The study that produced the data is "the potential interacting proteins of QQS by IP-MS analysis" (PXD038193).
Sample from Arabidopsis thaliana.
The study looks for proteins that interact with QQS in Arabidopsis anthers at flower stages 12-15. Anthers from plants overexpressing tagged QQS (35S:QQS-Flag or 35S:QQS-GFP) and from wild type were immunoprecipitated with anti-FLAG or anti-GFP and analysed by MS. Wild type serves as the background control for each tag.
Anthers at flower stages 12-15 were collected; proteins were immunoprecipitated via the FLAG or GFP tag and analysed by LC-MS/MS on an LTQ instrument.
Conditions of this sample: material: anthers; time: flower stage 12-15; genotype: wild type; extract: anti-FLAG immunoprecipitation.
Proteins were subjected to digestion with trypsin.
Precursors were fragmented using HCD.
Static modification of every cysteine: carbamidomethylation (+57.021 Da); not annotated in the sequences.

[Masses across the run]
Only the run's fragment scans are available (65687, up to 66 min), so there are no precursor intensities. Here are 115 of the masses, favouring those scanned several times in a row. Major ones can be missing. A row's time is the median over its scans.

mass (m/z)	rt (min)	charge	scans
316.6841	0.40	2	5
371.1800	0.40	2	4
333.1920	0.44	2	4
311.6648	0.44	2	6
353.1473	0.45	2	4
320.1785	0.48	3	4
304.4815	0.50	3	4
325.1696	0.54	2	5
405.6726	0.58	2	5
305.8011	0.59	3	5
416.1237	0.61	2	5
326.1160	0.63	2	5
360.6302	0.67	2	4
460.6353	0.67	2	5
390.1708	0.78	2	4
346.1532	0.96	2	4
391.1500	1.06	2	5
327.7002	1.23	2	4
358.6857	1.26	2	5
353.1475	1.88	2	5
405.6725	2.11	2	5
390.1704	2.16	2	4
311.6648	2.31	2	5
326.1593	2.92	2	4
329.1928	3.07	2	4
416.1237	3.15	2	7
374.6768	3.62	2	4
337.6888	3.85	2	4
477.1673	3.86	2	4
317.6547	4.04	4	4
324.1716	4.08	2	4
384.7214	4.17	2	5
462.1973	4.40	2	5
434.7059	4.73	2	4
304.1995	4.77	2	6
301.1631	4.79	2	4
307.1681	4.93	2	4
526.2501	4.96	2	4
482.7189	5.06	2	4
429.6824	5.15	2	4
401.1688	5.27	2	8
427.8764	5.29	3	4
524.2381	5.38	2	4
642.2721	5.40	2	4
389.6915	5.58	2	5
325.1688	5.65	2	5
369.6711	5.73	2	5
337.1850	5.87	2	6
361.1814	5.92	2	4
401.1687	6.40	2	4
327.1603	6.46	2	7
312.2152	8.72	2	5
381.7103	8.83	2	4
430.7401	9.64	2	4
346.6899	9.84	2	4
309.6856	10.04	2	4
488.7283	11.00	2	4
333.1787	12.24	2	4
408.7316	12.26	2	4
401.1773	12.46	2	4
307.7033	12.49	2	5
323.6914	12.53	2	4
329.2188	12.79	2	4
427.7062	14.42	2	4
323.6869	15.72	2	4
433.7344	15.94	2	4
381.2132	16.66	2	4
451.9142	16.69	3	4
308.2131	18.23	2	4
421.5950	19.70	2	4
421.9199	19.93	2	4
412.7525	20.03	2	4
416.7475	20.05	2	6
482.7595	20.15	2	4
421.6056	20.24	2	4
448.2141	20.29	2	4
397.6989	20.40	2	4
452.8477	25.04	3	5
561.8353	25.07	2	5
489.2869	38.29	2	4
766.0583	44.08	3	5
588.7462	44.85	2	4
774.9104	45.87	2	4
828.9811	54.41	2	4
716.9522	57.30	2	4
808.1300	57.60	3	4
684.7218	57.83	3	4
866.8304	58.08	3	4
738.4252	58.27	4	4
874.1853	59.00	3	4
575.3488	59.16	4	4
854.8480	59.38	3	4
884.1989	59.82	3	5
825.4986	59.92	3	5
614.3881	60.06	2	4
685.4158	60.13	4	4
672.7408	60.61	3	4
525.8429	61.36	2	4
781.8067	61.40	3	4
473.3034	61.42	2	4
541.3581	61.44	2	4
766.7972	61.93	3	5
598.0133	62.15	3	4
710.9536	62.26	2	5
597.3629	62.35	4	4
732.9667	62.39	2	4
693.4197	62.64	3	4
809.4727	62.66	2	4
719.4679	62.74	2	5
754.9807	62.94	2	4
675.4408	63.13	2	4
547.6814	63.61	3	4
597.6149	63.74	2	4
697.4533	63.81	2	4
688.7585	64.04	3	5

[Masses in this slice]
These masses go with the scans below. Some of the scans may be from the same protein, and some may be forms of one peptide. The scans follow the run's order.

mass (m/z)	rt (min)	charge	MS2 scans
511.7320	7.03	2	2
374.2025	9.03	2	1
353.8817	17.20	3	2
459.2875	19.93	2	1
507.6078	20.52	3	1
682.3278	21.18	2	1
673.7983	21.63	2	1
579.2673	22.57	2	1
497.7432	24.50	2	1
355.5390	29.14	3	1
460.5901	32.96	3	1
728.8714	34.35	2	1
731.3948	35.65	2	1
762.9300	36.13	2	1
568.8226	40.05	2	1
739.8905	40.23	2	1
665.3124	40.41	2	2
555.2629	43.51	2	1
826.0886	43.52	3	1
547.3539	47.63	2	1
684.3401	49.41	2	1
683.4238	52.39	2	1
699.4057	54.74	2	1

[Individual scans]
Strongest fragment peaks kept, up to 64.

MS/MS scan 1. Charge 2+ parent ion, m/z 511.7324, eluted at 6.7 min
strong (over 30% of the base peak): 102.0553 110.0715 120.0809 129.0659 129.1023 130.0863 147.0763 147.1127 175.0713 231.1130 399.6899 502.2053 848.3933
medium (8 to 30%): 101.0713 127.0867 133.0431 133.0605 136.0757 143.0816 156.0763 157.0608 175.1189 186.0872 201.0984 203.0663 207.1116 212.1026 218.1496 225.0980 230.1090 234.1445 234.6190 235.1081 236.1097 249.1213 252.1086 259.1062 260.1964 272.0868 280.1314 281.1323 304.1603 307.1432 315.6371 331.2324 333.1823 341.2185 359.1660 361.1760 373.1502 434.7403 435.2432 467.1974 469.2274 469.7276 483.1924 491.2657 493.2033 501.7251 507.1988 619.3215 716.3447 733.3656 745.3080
Fragment annotation: 147.1127 -> y1 | 260.1964 -> y2 | 331.2324 -> y3 | 491.2657 -> y4 | 619.3215 -> y5 | 733.3656 -> y6 | 848.3933 -> y7 | 175.0713 -> b2 | 129.1023 -> y1-H2O | 130.0863 -> y1-NH3 | 716.3447 -> y6-NH3 | 157.0608 -> b2-H2O | 272.0868 -> b3-H2O | 147.0763 -> a2 | 101.0713 -> Q immonium | 133.0431 -> C(cam) immonium
Assignment: SSDNQCAIK [0.99]

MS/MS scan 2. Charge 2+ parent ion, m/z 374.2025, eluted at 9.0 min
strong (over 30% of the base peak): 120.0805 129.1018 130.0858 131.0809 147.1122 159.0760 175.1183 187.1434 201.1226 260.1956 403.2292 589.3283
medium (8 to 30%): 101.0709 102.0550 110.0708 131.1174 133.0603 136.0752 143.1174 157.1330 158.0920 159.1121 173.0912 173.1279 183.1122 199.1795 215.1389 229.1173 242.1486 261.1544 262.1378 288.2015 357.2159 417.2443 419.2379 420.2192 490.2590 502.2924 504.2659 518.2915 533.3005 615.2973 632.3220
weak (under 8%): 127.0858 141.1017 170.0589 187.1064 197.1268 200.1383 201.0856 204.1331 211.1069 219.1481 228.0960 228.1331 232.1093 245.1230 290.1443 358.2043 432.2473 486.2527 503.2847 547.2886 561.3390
Fragment annotation: 175.1183 -> y1 | 290.1443 -> y2 | 403.2292 -> y3 | 502.2924 -> y4 | 589.3283 -> y5 | 159.0760 -> b2 | 158.0920 -> y1-NH3 | 228.0960 -> b3-H2O | 131.0809 -> a2
Assignment: SASVLDR [0.98]

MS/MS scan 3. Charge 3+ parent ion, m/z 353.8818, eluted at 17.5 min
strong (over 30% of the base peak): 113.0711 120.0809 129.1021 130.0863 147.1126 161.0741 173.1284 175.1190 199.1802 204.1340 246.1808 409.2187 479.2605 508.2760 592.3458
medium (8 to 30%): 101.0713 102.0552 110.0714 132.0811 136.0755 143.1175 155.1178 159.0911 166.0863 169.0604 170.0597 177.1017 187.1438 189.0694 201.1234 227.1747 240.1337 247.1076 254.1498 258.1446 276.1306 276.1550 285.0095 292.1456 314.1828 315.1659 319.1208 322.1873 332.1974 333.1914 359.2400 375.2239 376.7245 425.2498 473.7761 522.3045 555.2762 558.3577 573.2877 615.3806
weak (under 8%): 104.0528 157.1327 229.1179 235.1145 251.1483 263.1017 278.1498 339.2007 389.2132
Fragment annotation: 147.1126 -> y1 | 204.1340 -> y2 | 389.2132 -> y4 | 615.3806 -> y6 | 376.7245 -> y7++ | 425.2498 -> y8++ | 473.7761 -> y9++ | 129.1021 -> y1-H2O | 130.0863 -> y1-NH3 | 258.1446 -> y3-NH3 | 110.0714 -> H immonium
Assignment: IPPHLLNAGK [0.99]

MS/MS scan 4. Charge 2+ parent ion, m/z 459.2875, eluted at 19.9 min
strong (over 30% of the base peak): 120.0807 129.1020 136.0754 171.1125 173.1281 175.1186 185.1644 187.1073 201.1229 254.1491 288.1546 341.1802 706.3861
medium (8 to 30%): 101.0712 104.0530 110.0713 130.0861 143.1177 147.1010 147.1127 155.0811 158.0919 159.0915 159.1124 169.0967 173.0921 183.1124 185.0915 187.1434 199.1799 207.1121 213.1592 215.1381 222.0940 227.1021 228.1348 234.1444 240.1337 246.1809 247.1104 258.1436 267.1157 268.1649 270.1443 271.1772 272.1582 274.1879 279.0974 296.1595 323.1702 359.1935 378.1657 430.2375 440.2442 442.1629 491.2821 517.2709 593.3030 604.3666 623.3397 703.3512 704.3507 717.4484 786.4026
Fragment annotation: 147.1127 -> y1 | 234.1444 -> y2 | 491.2821 -> y5 | 604.3666 -> y6 | 717.4484 -> y7 | 201.1229 -> b2 | 129.1020 -> y1-H2O | 130.0861 -> y1-NH3 | 187.1073 -> y4-NH3++ | 183.1124 -> b2-H2O | 173.1281 -> a2 | 240.1337 -> int. TGV-H2O | 254.1491 -> int. ITG-H2O | 258.1436 -> int. TGV | 272.1582 -> int. ITG
Assignment: TVLITGVSK [0.85]; another sequence or form [0.15]

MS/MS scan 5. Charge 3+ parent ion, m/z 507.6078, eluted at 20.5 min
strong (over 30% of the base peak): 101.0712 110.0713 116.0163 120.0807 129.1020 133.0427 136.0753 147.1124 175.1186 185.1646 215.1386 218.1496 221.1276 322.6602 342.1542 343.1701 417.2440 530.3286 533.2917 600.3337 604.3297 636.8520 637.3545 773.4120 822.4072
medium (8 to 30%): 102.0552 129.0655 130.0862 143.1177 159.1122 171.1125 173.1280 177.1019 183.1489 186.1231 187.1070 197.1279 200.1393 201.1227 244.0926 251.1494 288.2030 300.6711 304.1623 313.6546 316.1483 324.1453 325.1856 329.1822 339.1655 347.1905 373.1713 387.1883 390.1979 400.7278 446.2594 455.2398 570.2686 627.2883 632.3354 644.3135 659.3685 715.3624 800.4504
Fragment annotation: 147.1124 -> y1 | 390.1979 -> y3 | 600.3337 -> y5 | 300.6711 -> y5++ | 215.1386 -> b2 | 822.4072 -> b7 | 129.1020 -> y1-H2O | 130.0862 -> y1-NH3 | 373.1713 -> y3-NH3 | 455.2398 -> y8-H2O++ | 197.1279 -> b2-H2O | 325.1856 -> int. PIN | 102.0552 -> E immonium | 110.0713 -> H immonium
Assignment: LTIHENNVPINEK [0.85]; another sequence or form [0.15]

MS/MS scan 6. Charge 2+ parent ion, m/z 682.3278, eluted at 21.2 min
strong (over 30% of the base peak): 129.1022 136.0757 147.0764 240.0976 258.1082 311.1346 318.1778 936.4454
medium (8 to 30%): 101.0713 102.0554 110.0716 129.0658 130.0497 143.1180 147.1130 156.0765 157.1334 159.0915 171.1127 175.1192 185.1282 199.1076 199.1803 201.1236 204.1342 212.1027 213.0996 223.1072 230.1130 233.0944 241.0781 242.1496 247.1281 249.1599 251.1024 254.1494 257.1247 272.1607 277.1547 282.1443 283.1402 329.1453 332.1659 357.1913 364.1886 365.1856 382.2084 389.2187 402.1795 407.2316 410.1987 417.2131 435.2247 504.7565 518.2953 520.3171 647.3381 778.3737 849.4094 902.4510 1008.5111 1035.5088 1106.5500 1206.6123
Fragment annotation: 147.1130 -> y1 | 204.1342 -> y2 | 318.1778 -> y3 | 518.2953 -> y5 | 647.3381 -> y6 | 778.3737 -> y7 | 849.4094 -> y8 | 936.4454 -> y9 | 1035.5088 -> y10 | 1106.5500 -> y11 | 258.1082 -> b2 | 329.1453 -> b3 | 129.1022 -> y1-H2O | 240.0976 -> b2-H2O | 241.0781 -> b2-NH3 | 311.1346 -> b3-H2O | 410.1987 -> b4-H2O | 102.0554 -> a1 | 230.1130 -> a2 | 143.1180 -> int. AV-CO | 171.1127 -> int. AV | 201.1236 -> int. SI | 101.0713 -> Q immonium
Assignment: EQAVSAMESINGK [0.99]

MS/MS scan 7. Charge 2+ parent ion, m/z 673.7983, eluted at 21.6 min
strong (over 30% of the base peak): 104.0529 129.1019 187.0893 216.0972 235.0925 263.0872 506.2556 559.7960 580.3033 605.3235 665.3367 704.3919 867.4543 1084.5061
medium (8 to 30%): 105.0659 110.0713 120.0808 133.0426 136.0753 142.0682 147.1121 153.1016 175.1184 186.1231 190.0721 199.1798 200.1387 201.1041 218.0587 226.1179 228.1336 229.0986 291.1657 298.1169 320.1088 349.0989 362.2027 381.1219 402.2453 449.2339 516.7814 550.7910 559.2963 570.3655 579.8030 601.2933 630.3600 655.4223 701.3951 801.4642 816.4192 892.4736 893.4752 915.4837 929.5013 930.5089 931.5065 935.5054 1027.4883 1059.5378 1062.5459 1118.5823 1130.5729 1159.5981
Fragment annotation: 147.1121 -> y1 | 291.1657 -> y3 | 362.2027 -> y4 | 449.2339 -> y5 | 506.2556 -> y6 | 605.3235 -> y7 | 704.3919 -> y8 | 867.4543 -> y9 | 1027.4883 -> y10 | 1084.5061 -> y11 | 263.0872 -> b2 | 320.1088 -> b3 | 129.1019 -> y1-H2O | 235.0925 -> a2 | 216.0972 -> int. GSA | 349.0989 -> int. MGC | 381.1219 -> int. GCY | 104.0529 -> M immonium | 133.0426 -> C(cam) immonium | 136.0753 -> Y immonium
Assignment: MMGCYVVGSAGSK [0.99]

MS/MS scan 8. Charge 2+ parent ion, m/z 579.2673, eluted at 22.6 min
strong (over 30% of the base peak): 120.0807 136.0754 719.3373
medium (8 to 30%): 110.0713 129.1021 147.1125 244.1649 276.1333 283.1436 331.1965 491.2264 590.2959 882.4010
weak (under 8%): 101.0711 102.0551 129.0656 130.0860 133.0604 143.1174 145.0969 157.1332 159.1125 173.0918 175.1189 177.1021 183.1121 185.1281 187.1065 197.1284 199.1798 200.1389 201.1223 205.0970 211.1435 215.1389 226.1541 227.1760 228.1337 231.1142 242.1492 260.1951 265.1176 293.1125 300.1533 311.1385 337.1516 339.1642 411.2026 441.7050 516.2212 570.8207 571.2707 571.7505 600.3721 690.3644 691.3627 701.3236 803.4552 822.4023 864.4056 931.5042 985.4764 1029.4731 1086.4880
Fragment annotation: 147.1125 -> y1 | 244.1649 -> y2 | 331.1965 -> y3 | 491.2264 -> y4 | 590.2959 -> y5 | 719.3373 -> y6 | 882.4010 -> y7 | 441.7050 -> y7++ | 1029.4731 -> y8 | 1086.4880 -> y9 | 129.0656 -> b2 | 276.1333 -> b3 | 129.1021 -> y1-H2O | 130.0860 -> y1-NH3 | 226.1541 -> y2-H2O | 701.3236 -> y6-H2O | 101.0711 -> a2 | 177.1021 -> int. GF-CO | 205.0970 -> int. GF | 265.1176 -> int. YE-CO | 283.1436 -> int. FY-CO | 293.1125 -> int. YE | 311.1385 -> int. FY | 102.0551 -> E immonium | 120.0807 -> F immonium | 136.0754 -> Y immonium
Assignment: AGFYEVCSPK [0.99]

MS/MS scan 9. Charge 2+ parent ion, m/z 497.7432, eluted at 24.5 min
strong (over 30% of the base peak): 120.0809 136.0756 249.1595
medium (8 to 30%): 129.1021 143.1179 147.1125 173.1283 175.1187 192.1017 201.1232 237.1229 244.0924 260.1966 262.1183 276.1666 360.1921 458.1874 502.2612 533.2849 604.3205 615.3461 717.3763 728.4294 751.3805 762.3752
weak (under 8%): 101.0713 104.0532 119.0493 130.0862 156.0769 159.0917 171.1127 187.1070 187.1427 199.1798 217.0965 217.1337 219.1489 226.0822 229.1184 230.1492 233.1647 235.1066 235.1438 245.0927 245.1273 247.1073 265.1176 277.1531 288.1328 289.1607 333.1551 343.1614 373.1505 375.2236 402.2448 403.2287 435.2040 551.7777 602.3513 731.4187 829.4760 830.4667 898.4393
Fragment annotation: 175.1187 -> y1 | 289.1607 -> y2 | 402.2448 -> y3 | 533.2849 -> y4 | 604.3205 -> y5 | 244.0924 -> b2 | 226.0822 -> b2-H2O | 373.1505 -> b3-H2O | 104.0532 -> M immonium | 120.0809 -> F immonium
Assignment: ENFAMLNR [0.99]

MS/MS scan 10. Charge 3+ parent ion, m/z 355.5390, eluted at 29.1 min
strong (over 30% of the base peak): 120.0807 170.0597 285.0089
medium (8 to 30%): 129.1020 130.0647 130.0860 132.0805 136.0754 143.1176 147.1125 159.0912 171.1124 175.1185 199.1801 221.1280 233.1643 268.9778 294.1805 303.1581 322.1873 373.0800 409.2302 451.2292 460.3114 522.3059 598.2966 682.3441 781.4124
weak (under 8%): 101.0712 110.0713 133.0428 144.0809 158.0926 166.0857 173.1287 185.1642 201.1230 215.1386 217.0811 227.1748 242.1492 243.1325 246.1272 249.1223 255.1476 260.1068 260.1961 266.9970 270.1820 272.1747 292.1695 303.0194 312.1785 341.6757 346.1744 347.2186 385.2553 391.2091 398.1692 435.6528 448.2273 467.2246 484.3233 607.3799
Fragment annotation: 175.1185 -> y1 | 312.1785 -> y2 | 409.2302 -> y3 | 682.3441 -> y5 | 341.6757 -> y5++ | 781.4124 -> y6 | 391.2091 -> y6++ | 171.1124 -> b2 | 158.0926 -> y1-NH3 | 143.1176 -> a2 | 270.1820 -> int. GLV | 110.0713 -> H immonium | 133.0428 -> C(cam) immonium
Assignment: IGLVCLPHR [0.99]

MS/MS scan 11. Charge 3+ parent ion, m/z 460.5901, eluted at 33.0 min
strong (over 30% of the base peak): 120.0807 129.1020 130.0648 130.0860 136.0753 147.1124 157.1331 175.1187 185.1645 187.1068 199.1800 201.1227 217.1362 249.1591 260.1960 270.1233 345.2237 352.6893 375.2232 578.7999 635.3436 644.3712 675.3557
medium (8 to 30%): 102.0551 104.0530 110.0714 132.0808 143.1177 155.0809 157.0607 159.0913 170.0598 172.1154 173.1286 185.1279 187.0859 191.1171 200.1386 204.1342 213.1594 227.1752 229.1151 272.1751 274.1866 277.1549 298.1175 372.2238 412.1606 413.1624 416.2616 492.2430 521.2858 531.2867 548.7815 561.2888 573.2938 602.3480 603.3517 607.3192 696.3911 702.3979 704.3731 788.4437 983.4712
Fragment annotation: 147.1124 -> y1 | 561.2888 -> y5 | 983.4712 -> y9 | 492.2430 -> y9++ | 548.7815 -> y10++ | 213.1594 -> b2 | 129.1020 -> y1-H2O | 130.0860 -> y1-NH3 | 185.1645 -> a2 | 102.0551 -> E immonium | 110.0714 -> H immonium
Assignment: LVAIGDLHGDLEK [0.90]

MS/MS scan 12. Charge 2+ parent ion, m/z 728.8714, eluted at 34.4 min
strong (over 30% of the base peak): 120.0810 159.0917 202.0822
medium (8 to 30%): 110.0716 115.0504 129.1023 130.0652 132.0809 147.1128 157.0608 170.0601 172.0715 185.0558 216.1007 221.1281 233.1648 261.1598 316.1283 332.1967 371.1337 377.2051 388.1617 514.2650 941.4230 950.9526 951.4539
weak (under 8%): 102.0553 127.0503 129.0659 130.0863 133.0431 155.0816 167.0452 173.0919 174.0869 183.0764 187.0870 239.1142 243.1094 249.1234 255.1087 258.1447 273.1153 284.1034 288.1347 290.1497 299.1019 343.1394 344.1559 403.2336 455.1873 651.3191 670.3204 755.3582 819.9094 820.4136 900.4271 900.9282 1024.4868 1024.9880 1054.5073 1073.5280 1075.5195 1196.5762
Fragment annotation: 147.1128 -> y1 | 755.3582 -> y6 | 941.4230 -> y8 | 1054.5073 -> y9 | 1196.5762 -> y11 | 261.1598 -> b2 | 332.1967 -> b3 | 403.2336 -> b4 | 129.1023 -> y1-H2O | 130.0863 -> y1-NH3 | 258.1447 -> y2-H2O | 233.1648 -> a2 | 290.1497 -> int. FAA | 102.0553 -> E immonium | 120.0810 -> F immonium
Assignment: LFAALGESYTQEK [0.99]

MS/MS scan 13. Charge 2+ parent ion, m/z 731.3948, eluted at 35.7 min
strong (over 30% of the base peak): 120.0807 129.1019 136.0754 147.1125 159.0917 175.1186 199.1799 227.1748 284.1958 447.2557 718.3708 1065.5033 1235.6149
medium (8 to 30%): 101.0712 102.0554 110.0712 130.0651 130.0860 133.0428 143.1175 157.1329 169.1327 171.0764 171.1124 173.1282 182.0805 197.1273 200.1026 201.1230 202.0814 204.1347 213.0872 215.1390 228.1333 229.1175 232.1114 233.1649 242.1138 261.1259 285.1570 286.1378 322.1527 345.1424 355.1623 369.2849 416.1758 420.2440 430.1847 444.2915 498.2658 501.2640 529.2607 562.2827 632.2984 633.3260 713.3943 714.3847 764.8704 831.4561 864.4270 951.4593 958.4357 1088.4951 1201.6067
Fragment annotation: 147.1125 -> y1 | 420.2440 -> y4 | 864.4270 -> y8 | 951.4593 -> y9 | 1065.5033 -> y10 | 1235.6149 -> y12 | 227.1748 -> b2 | 284.1958 -> b3 | 129.1019 -> y1-H2O | 130.0860 -> y1-NH3 | 199.1799 -> a2 | 285.1570 -> int. GLN | 102.0554 -> E immonium
Assignment: LLGLNSSEDISSVK [0.99]

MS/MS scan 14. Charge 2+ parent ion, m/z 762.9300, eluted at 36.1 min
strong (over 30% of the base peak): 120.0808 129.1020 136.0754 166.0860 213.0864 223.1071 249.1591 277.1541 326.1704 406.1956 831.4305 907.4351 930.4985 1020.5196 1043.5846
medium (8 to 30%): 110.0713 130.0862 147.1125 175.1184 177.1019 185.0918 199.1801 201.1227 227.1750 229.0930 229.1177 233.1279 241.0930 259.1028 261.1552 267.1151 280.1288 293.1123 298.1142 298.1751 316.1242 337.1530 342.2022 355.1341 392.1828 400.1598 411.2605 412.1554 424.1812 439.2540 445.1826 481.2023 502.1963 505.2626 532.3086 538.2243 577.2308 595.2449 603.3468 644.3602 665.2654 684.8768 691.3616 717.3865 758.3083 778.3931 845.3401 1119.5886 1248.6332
Fragment annotation: 147.1125 -> y1 | 261.1552 -> y2 | 532.3086 -> y5 | 603.3468 -> y6 | 717.3865 -> y7 | 831.4305 -> y8 | 930.4985 -> y9 | 1043.5846 -> y10 | 684.8768 -> y13++ | 130.0862 -> y1-NH3 | 129.1020 -> a2
Assignment: GVPDIIVNNAGTINK [0.90]
Probably co-isolated: LYEVLESSVVSGDK, 2+, precursor 762.89. Ions: 277.1541 -> b2 | 406.1956 -> b3 | 505.2626 -> b4 | 691.3616 -> y7 | 778.3931 -> y8 | 907.4351 -> y9 | 1020.5196 -> b9 | 1119.5886 -> b10 | 1248.6332 -> y12

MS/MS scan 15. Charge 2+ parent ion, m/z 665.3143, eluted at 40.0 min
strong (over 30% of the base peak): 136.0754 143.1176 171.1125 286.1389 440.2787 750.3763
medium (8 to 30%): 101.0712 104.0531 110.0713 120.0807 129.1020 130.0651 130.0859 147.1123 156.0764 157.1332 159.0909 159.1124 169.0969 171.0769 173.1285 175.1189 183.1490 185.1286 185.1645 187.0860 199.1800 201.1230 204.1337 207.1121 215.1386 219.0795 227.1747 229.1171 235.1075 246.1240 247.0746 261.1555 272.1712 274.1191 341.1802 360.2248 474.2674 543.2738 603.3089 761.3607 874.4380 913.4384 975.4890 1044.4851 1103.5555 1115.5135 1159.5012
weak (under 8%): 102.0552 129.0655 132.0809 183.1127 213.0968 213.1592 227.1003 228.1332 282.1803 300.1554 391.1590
Fragment annotation: 147.1123 -> y1 | 204.1337 -> y2 | 261.1555 -> y3 | 360.2248 -> y4 | 474.2674 -> y5 | 603.3089 -> y6 | 750.3763 -> y7 | 913.4384 -> y8 | 1044.4851 -> y9 | 1159.5012 -> y10 | 171.1125 -> b2 | 286.1389 -> b3 | 129.1020 -> y1-H2O | 130.0859 -> y1-NH3 | 143.1176 -> a2 | 201.1230 -> int. ID-CO | 219.0795 -> int. DM-CO | 229.1171 -> int. ID | 247.0746 -> int. DM | 391.1590 -> int. FEN | 102.0552 -> E immonium | 104.0531 -> M immonium | 120.0807 -> F immonium | 136.0754 -> Y immonium
Assignment: GIDMYFENVGGK [0.99]

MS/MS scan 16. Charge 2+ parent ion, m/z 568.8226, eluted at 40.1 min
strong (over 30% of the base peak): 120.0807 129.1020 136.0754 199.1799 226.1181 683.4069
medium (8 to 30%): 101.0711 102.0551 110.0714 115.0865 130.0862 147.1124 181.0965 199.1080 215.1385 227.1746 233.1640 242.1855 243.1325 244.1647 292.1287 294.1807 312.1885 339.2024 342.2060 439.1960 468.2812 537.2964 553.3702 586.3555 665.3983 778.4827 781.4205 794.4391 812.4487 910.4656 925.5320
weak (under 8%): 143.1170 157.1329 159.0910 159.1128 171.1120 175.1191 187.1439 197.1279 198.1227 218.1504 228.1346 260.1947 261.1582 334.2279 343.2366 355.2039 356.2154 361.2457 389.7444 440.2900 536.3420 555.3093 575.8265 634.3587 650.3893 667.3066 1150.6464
Fragment annotation: 147.1124 -> y1 | 244.1647 -> y2 | 343.2366 -> y3 | 634.3587 -> y5 | 781.4205 -> y6 | 910.4656 -> y7 | 227.1746 -> b2 | 356.2154 -> b3 | 129.1020 -> y1-H2O | 130.0862 -> y1-NH3 | 199.1799 -> a2 | 439.1960 -> int. FYQ | 101.0711 -> Q immonium | 102.0551 -> E immonium | 120.0807 -> F immonium | 136.0754 -> Y immonium
Assignment: LLEFYQVPK [0.99]

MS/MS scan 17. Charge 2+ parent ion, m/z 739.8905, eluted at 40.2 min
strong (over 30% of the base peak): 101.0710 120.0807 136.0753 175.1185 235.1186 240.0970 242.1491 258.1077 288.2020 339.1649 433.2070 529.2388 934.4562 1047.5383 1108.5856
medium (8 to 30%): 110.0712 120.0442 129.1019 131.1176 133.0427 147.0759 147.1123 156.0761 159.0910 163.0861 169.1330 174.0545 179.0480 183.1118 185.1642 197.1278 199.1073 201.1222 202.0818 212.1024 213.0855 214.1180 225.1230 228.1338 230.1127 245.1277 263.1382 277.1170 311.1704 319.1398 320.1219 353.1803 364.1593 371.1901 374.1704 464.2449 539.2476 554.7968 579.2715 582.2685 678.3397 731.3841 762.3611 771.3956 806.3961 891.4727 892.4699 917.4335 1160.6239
Fragment annotation: 147.1123 -> y1 | 1108.5856 -> y10 | 554.7968 -> y10++ | 258.1077 -> b2 | 371.1901 -> b3 | 129.1019 -> y1-H2O | 892.4699 -> y8-H2O | 240.0970 -> b2-H2O | 353.1803 -> b3-H2O | 101.0710 -> a1 | 230.1127 -> a2 | 136.0753 -> Y immonium
Assignment: QEIPTYTLADISK [0.90]

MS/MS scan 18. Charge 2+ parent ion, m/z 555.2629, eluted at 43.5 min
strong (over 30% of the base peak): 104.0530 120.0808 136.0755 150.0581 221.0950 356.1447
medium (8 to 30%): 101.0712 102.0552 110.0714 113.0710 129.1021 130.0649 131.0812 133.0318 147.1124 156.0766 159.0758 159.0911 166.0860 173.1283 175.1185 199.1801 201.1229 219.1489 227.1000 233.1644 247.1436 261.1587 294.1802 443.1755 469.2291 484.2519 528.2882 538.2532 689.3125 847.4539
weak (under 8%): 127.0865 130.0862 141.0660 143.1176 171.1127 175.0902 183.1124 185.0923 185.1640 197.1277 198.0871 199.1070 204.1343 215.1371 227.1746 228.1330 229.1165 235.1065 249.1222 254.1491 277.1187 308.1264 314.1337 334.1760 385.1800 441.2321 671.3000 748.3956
Fragment annotation: 150.0581 -> y1 | 221.0950 -> y2 | 308.1264 -> y3 | 247.1436 -> b2 | 334.1760 -> b3 | 689.3125 -> b6 | 671.3000 -> b6-H2O | 219.1489 -> a2 | 314.1337 -> int. SPE | 356.1447 -> int. PEE | 443.1755 -> int. SPEE | 469.2291 -> int. PEEI | 102.0552 -> E immonium | 104.0530 -> M immonium | 120.0808 -> F immonium
Assignment: VFSPEEISAM [0.99]

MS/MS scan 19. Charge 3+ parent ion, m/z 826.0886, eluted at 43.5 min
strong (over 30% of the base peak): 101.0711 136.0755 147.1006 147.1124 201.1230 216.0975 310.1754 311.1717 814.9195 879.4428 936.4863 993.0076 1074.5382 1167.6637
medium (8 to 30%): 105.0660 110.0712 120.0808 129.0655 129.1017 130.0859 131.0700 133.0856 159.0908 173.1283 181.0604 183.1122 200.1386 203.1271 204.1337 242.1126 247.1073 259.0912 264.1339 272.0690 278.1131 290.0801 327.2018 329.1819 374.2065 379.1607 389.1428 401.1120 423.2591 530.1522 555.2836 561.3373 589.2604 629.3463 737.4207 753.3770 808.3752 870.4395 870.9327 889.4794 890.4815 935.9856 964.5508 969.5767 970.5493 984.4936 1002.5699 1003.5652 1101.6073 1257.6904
Fragment annotation: 147.1124 -> y1 | 310.1754 -> y2 | 423.2591 -> y3 | 737.4207 -> y6 | 964.5508 -> y8 | 1101.6073 -> y9 | 1257.6904 -> y11 | 629.3463 -> y11++ | 814.9195 -> y14++ | 879.4428 -> y15++ | 935.9856 -> y16++ | 993.0076 -> y17++ | 1074.5382 -> y18++ | 201.1230 -> b2 | 329.1819 -> b3 | 129.1017 -> y1-H2O | 130.0859 -> y1-NH3 | 870.4395 -> y15-H2O++ | 870.9327 -> y15-NH3++ | 984.4936 -> y17-NH3++ | 183.1122 -> b2-H2O | 311.1717 -> b3-H2O | 589.2604 -> b5-NH3 | 173.1283 -> a2 | 216.0975 -> int. SQ | 278.1131 -> int. YN | 379.1607 -> int. SQY | 101.0711 -> Q immonium | 110.0712 -> H immonium | 136.0755 -> Y immonium | 936.4863 -> y16++ isotope
Assignment: ISQYNLENQEGVHNLSNIIYK [0.99]

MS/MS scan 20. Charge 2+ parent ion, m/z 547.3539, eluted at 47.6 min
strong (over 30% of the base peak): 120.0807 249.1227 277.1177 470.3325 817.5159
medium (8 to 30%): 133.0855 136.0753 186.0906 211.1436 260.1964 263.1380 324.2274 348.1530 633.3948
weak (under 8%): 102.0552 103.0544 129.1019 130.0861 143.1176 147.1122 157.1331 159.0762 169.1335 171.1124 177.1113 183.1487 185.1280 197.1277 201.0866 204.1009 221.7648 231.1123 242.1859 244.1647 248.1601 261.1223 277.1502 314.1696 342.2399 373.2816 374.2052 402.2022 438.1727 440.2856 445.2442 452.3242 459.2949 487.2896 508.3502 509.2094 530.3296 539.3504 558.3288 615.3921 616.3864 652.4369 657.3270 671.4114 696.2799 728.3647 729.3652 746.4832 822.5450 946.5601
Fragment annotation: 147.1122 -> y1 | 244.1647 -> y2 | 440.2856 -> y4 | 539.3504 -> y5 | 652.4369 -> y6 | 822.5450 -> y8 | 159.0762 -> b2 | 129.1019 -> y1-H2O | 130.0861 -> y1-NH3
Assignment: TGLGLLVPVPK [0.90]
Probably co-isolated: FEAIYPLLK, 2+, precursor 547.32. Ions: 260.1964 -> y2 | 277.1177 -> b2 | 348.1530 -> b3 | 373.2816 -> y3 | 470.3325 -> y4 | 633.3948 -> y5 | 746.4832 -> y6 | 817.5159 -> y7 | 946.5601 -> y8

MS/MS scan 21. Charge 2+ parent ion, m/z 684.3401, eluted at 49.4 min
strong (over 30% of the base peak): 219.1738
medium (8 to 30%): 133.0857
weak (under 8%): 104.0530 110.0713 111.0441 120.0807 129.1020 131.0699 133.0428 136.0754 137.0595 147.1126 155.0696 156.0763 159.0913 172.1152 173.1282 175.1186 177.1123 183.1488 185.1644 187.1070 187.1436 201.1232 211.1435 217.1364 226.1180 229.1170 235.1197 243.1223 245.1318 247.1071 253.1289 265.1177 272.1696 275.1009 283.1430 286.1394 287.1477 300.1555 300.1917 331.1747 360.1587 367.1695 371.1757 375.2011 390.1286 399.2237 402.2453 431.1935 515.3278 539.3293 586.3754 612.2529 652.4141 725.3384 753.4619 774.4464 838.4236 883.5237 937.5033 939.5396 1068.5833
Fragment annotation: 156.0763 -> y1 | 253.1289 -> y2 | 367.1695 -> y3 | 612.2529 -> y5 | 725.3384 -> y6 | 838.4236 -> y7 | 937.5033 -> y8 | 245.1318 -> b2 | 360.1587 -> b3 | 431.1935 -> b4 | 235.1197 -> y2-H2O | 217.1364 -> a2 | 104.0530 -> M immonium | 110.0713 -> H immonium
Assignment: MLDAVLLNMNPH [0.90]

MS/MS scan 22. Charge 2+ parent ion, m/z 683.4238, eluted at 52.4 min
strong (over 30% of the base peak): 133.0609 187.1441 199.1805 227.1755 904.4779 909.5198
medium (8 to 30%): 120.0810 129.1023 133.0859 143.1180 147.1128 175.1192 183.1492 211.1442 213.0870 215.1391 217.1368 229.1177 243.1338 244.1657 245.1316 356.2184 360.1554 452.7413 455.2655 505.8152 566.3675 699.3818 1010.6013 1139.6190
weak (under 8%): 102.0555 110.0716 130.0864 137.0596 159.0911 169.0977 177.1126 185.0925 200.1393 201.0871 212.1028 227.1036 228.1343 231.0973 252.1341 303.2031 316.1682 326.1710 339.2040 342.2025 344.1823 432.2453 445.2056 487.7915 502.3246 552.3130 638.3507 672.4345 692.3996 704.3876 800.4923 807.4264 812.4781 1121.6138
Fragment annotation: 147.1128 -> y1 | 502.3246 -> y4 | 672.4345 -> y6 | 800.4923 -> y7 | 505.8152 -> y9++ | 227.1755 -> b2 | 356.2184 -> b3 | 129.1023 -> y1-H2O | 130.0864 -> y1-NH3 | 199.1805 -> a2 | 339.2040 -> int. PLQ | 342.2025 -> int. VEI | 638.3507 -> int. PLQAVE | 102.0555 -> E immonium
Assignment: ILEPLQAVEILK [0.99]

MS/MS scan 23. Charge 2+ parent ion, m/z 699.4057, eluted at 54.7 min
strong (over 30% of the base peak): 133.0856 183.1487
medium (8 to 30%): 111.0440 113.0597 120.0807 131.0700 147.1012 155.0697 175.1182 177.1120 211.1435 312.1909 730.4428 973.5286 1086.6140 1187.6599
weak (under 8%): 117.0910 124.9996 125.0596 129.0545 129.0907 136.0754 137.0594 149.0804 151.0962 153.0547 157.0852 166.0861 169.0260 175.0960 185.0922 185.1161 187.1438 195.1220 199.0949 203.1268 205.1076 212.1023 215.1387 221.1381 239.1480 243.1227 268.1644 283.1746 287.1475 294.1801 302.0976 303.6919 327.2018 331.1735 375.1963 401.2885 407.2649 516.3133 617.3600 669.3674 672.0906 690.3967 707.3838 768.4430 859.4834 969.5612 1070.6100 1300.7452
Fragment annotation: 175.1182 -> y1 | 401.2885 -> y3 | 516.3133 -> y4 | 617.3600 -> y5 | 730.4428 -> y6 | 859.4834 -> y7 | 973.5286 -> y8 | 1086.6140 -> y9 | 1187.6599 -> y10 | 1300.7452 -> y11 | 211.1435 -> b2 | 312.1909 -> b3 | 294.1801 -> b3-H2O | 407.2649 -> b4-H2O | 183.1487 -> a2 | 690.3967 -> precursor-H2O++
Assignment: PLTLNELTDLLR [0.99]

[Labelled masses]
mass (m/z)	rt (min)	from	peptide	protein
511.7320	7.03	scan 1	SSDNQCAIK	At1g72550
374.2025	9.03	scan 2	SASVLDR	At5g02890 (Q9LYZ6) (or a close relative)
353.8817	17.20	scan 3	IPPHLLNAGK	hypothetical protein (A0A178W7W7)
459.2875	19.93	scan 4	TVLITGVSK	At1g10310
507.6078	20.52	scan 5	LTIHENNVPINEK	At1g72550
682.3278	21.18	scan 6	EQAVSAMESINGK	BRN1
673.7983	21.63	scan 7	MMGCYVVGSAGSK	P2 (or a close relative)
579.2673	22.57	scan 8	AGFYEVCSPK	P2 (or a close relative)
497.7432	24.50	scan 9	ENFAMLNR	At1g72550
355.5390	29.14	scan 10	IGLVCLPHR	TFCD
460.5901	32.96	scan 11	LVAIGDLHGDLEK	SLP2
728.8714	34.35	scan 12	LFAALGESYTQEK	At1g72550
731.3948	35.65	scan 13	LLGLNSSEDISSVK	MIP2
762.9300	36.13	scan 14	GVPDIIVNNAGTINK	At1g10310
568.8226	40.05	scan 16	LLEFYQVPK	MIP2
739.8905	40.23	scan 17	QEIPTYTLADISK	At1g72550
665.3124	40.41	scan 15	GIDMYFENVGGK	P2
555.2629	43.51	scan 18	VFSPEEISAM	BIP2 (or a close relative)
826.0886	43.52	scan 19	ISQYNLENQEGVHNLSNIIYK	P2 (or a close relative)
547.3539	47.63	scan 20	TGLGLLVPVPK	SLP2
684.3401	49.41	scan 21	MLDAVLLNMNPH	P2
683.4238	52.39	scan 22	ILEPLQAVEILK	MIP2
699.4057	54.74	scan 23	PLTLNELTDLLR	At1g72550

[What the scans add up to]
- Scans 1, 5, 9, 12, 17 and 23: 6 peptides of Phenylalanine--tRNA ligase beta subunit, cytoplasmic (At1g72550, Q9SGE9). These scans cover residues 11-23, 91-103, 344-352, 391-402, 423-430 and 527-539 of its 598 residues.
- Scans 4 and 14: 2 peptides of NADPH-dependent pterin aldehyde reductase (At1g10310, Q9SY73). These scans cover residues 19-27 and 92-106 of its 242 residues.
- Scans 7, 8, 15, 19 and 21: 5 peptides of NADP-dependent alkenal double bond reductase P2 (P2, Q39173). These scans cover residues 143-152, 176-188, 223-246 and 255-275 of its 343 residues. 3 of the peptides could also come from a close relative.
- Scans 11 and 20: 2 peptides of Shewanella-like protein phosphatase 2 (SLP2, Q944L7). These scans cover residues 56-68 and 375-385 of its 391 residues.
- Scans 13, 16 and 22: 3 peptides of MAG2-interacting protein 2 (MIP2, Q9FIN7). These scans cover residues 897-905, 1098-1111 and 1725-1736 of its 2376 residues.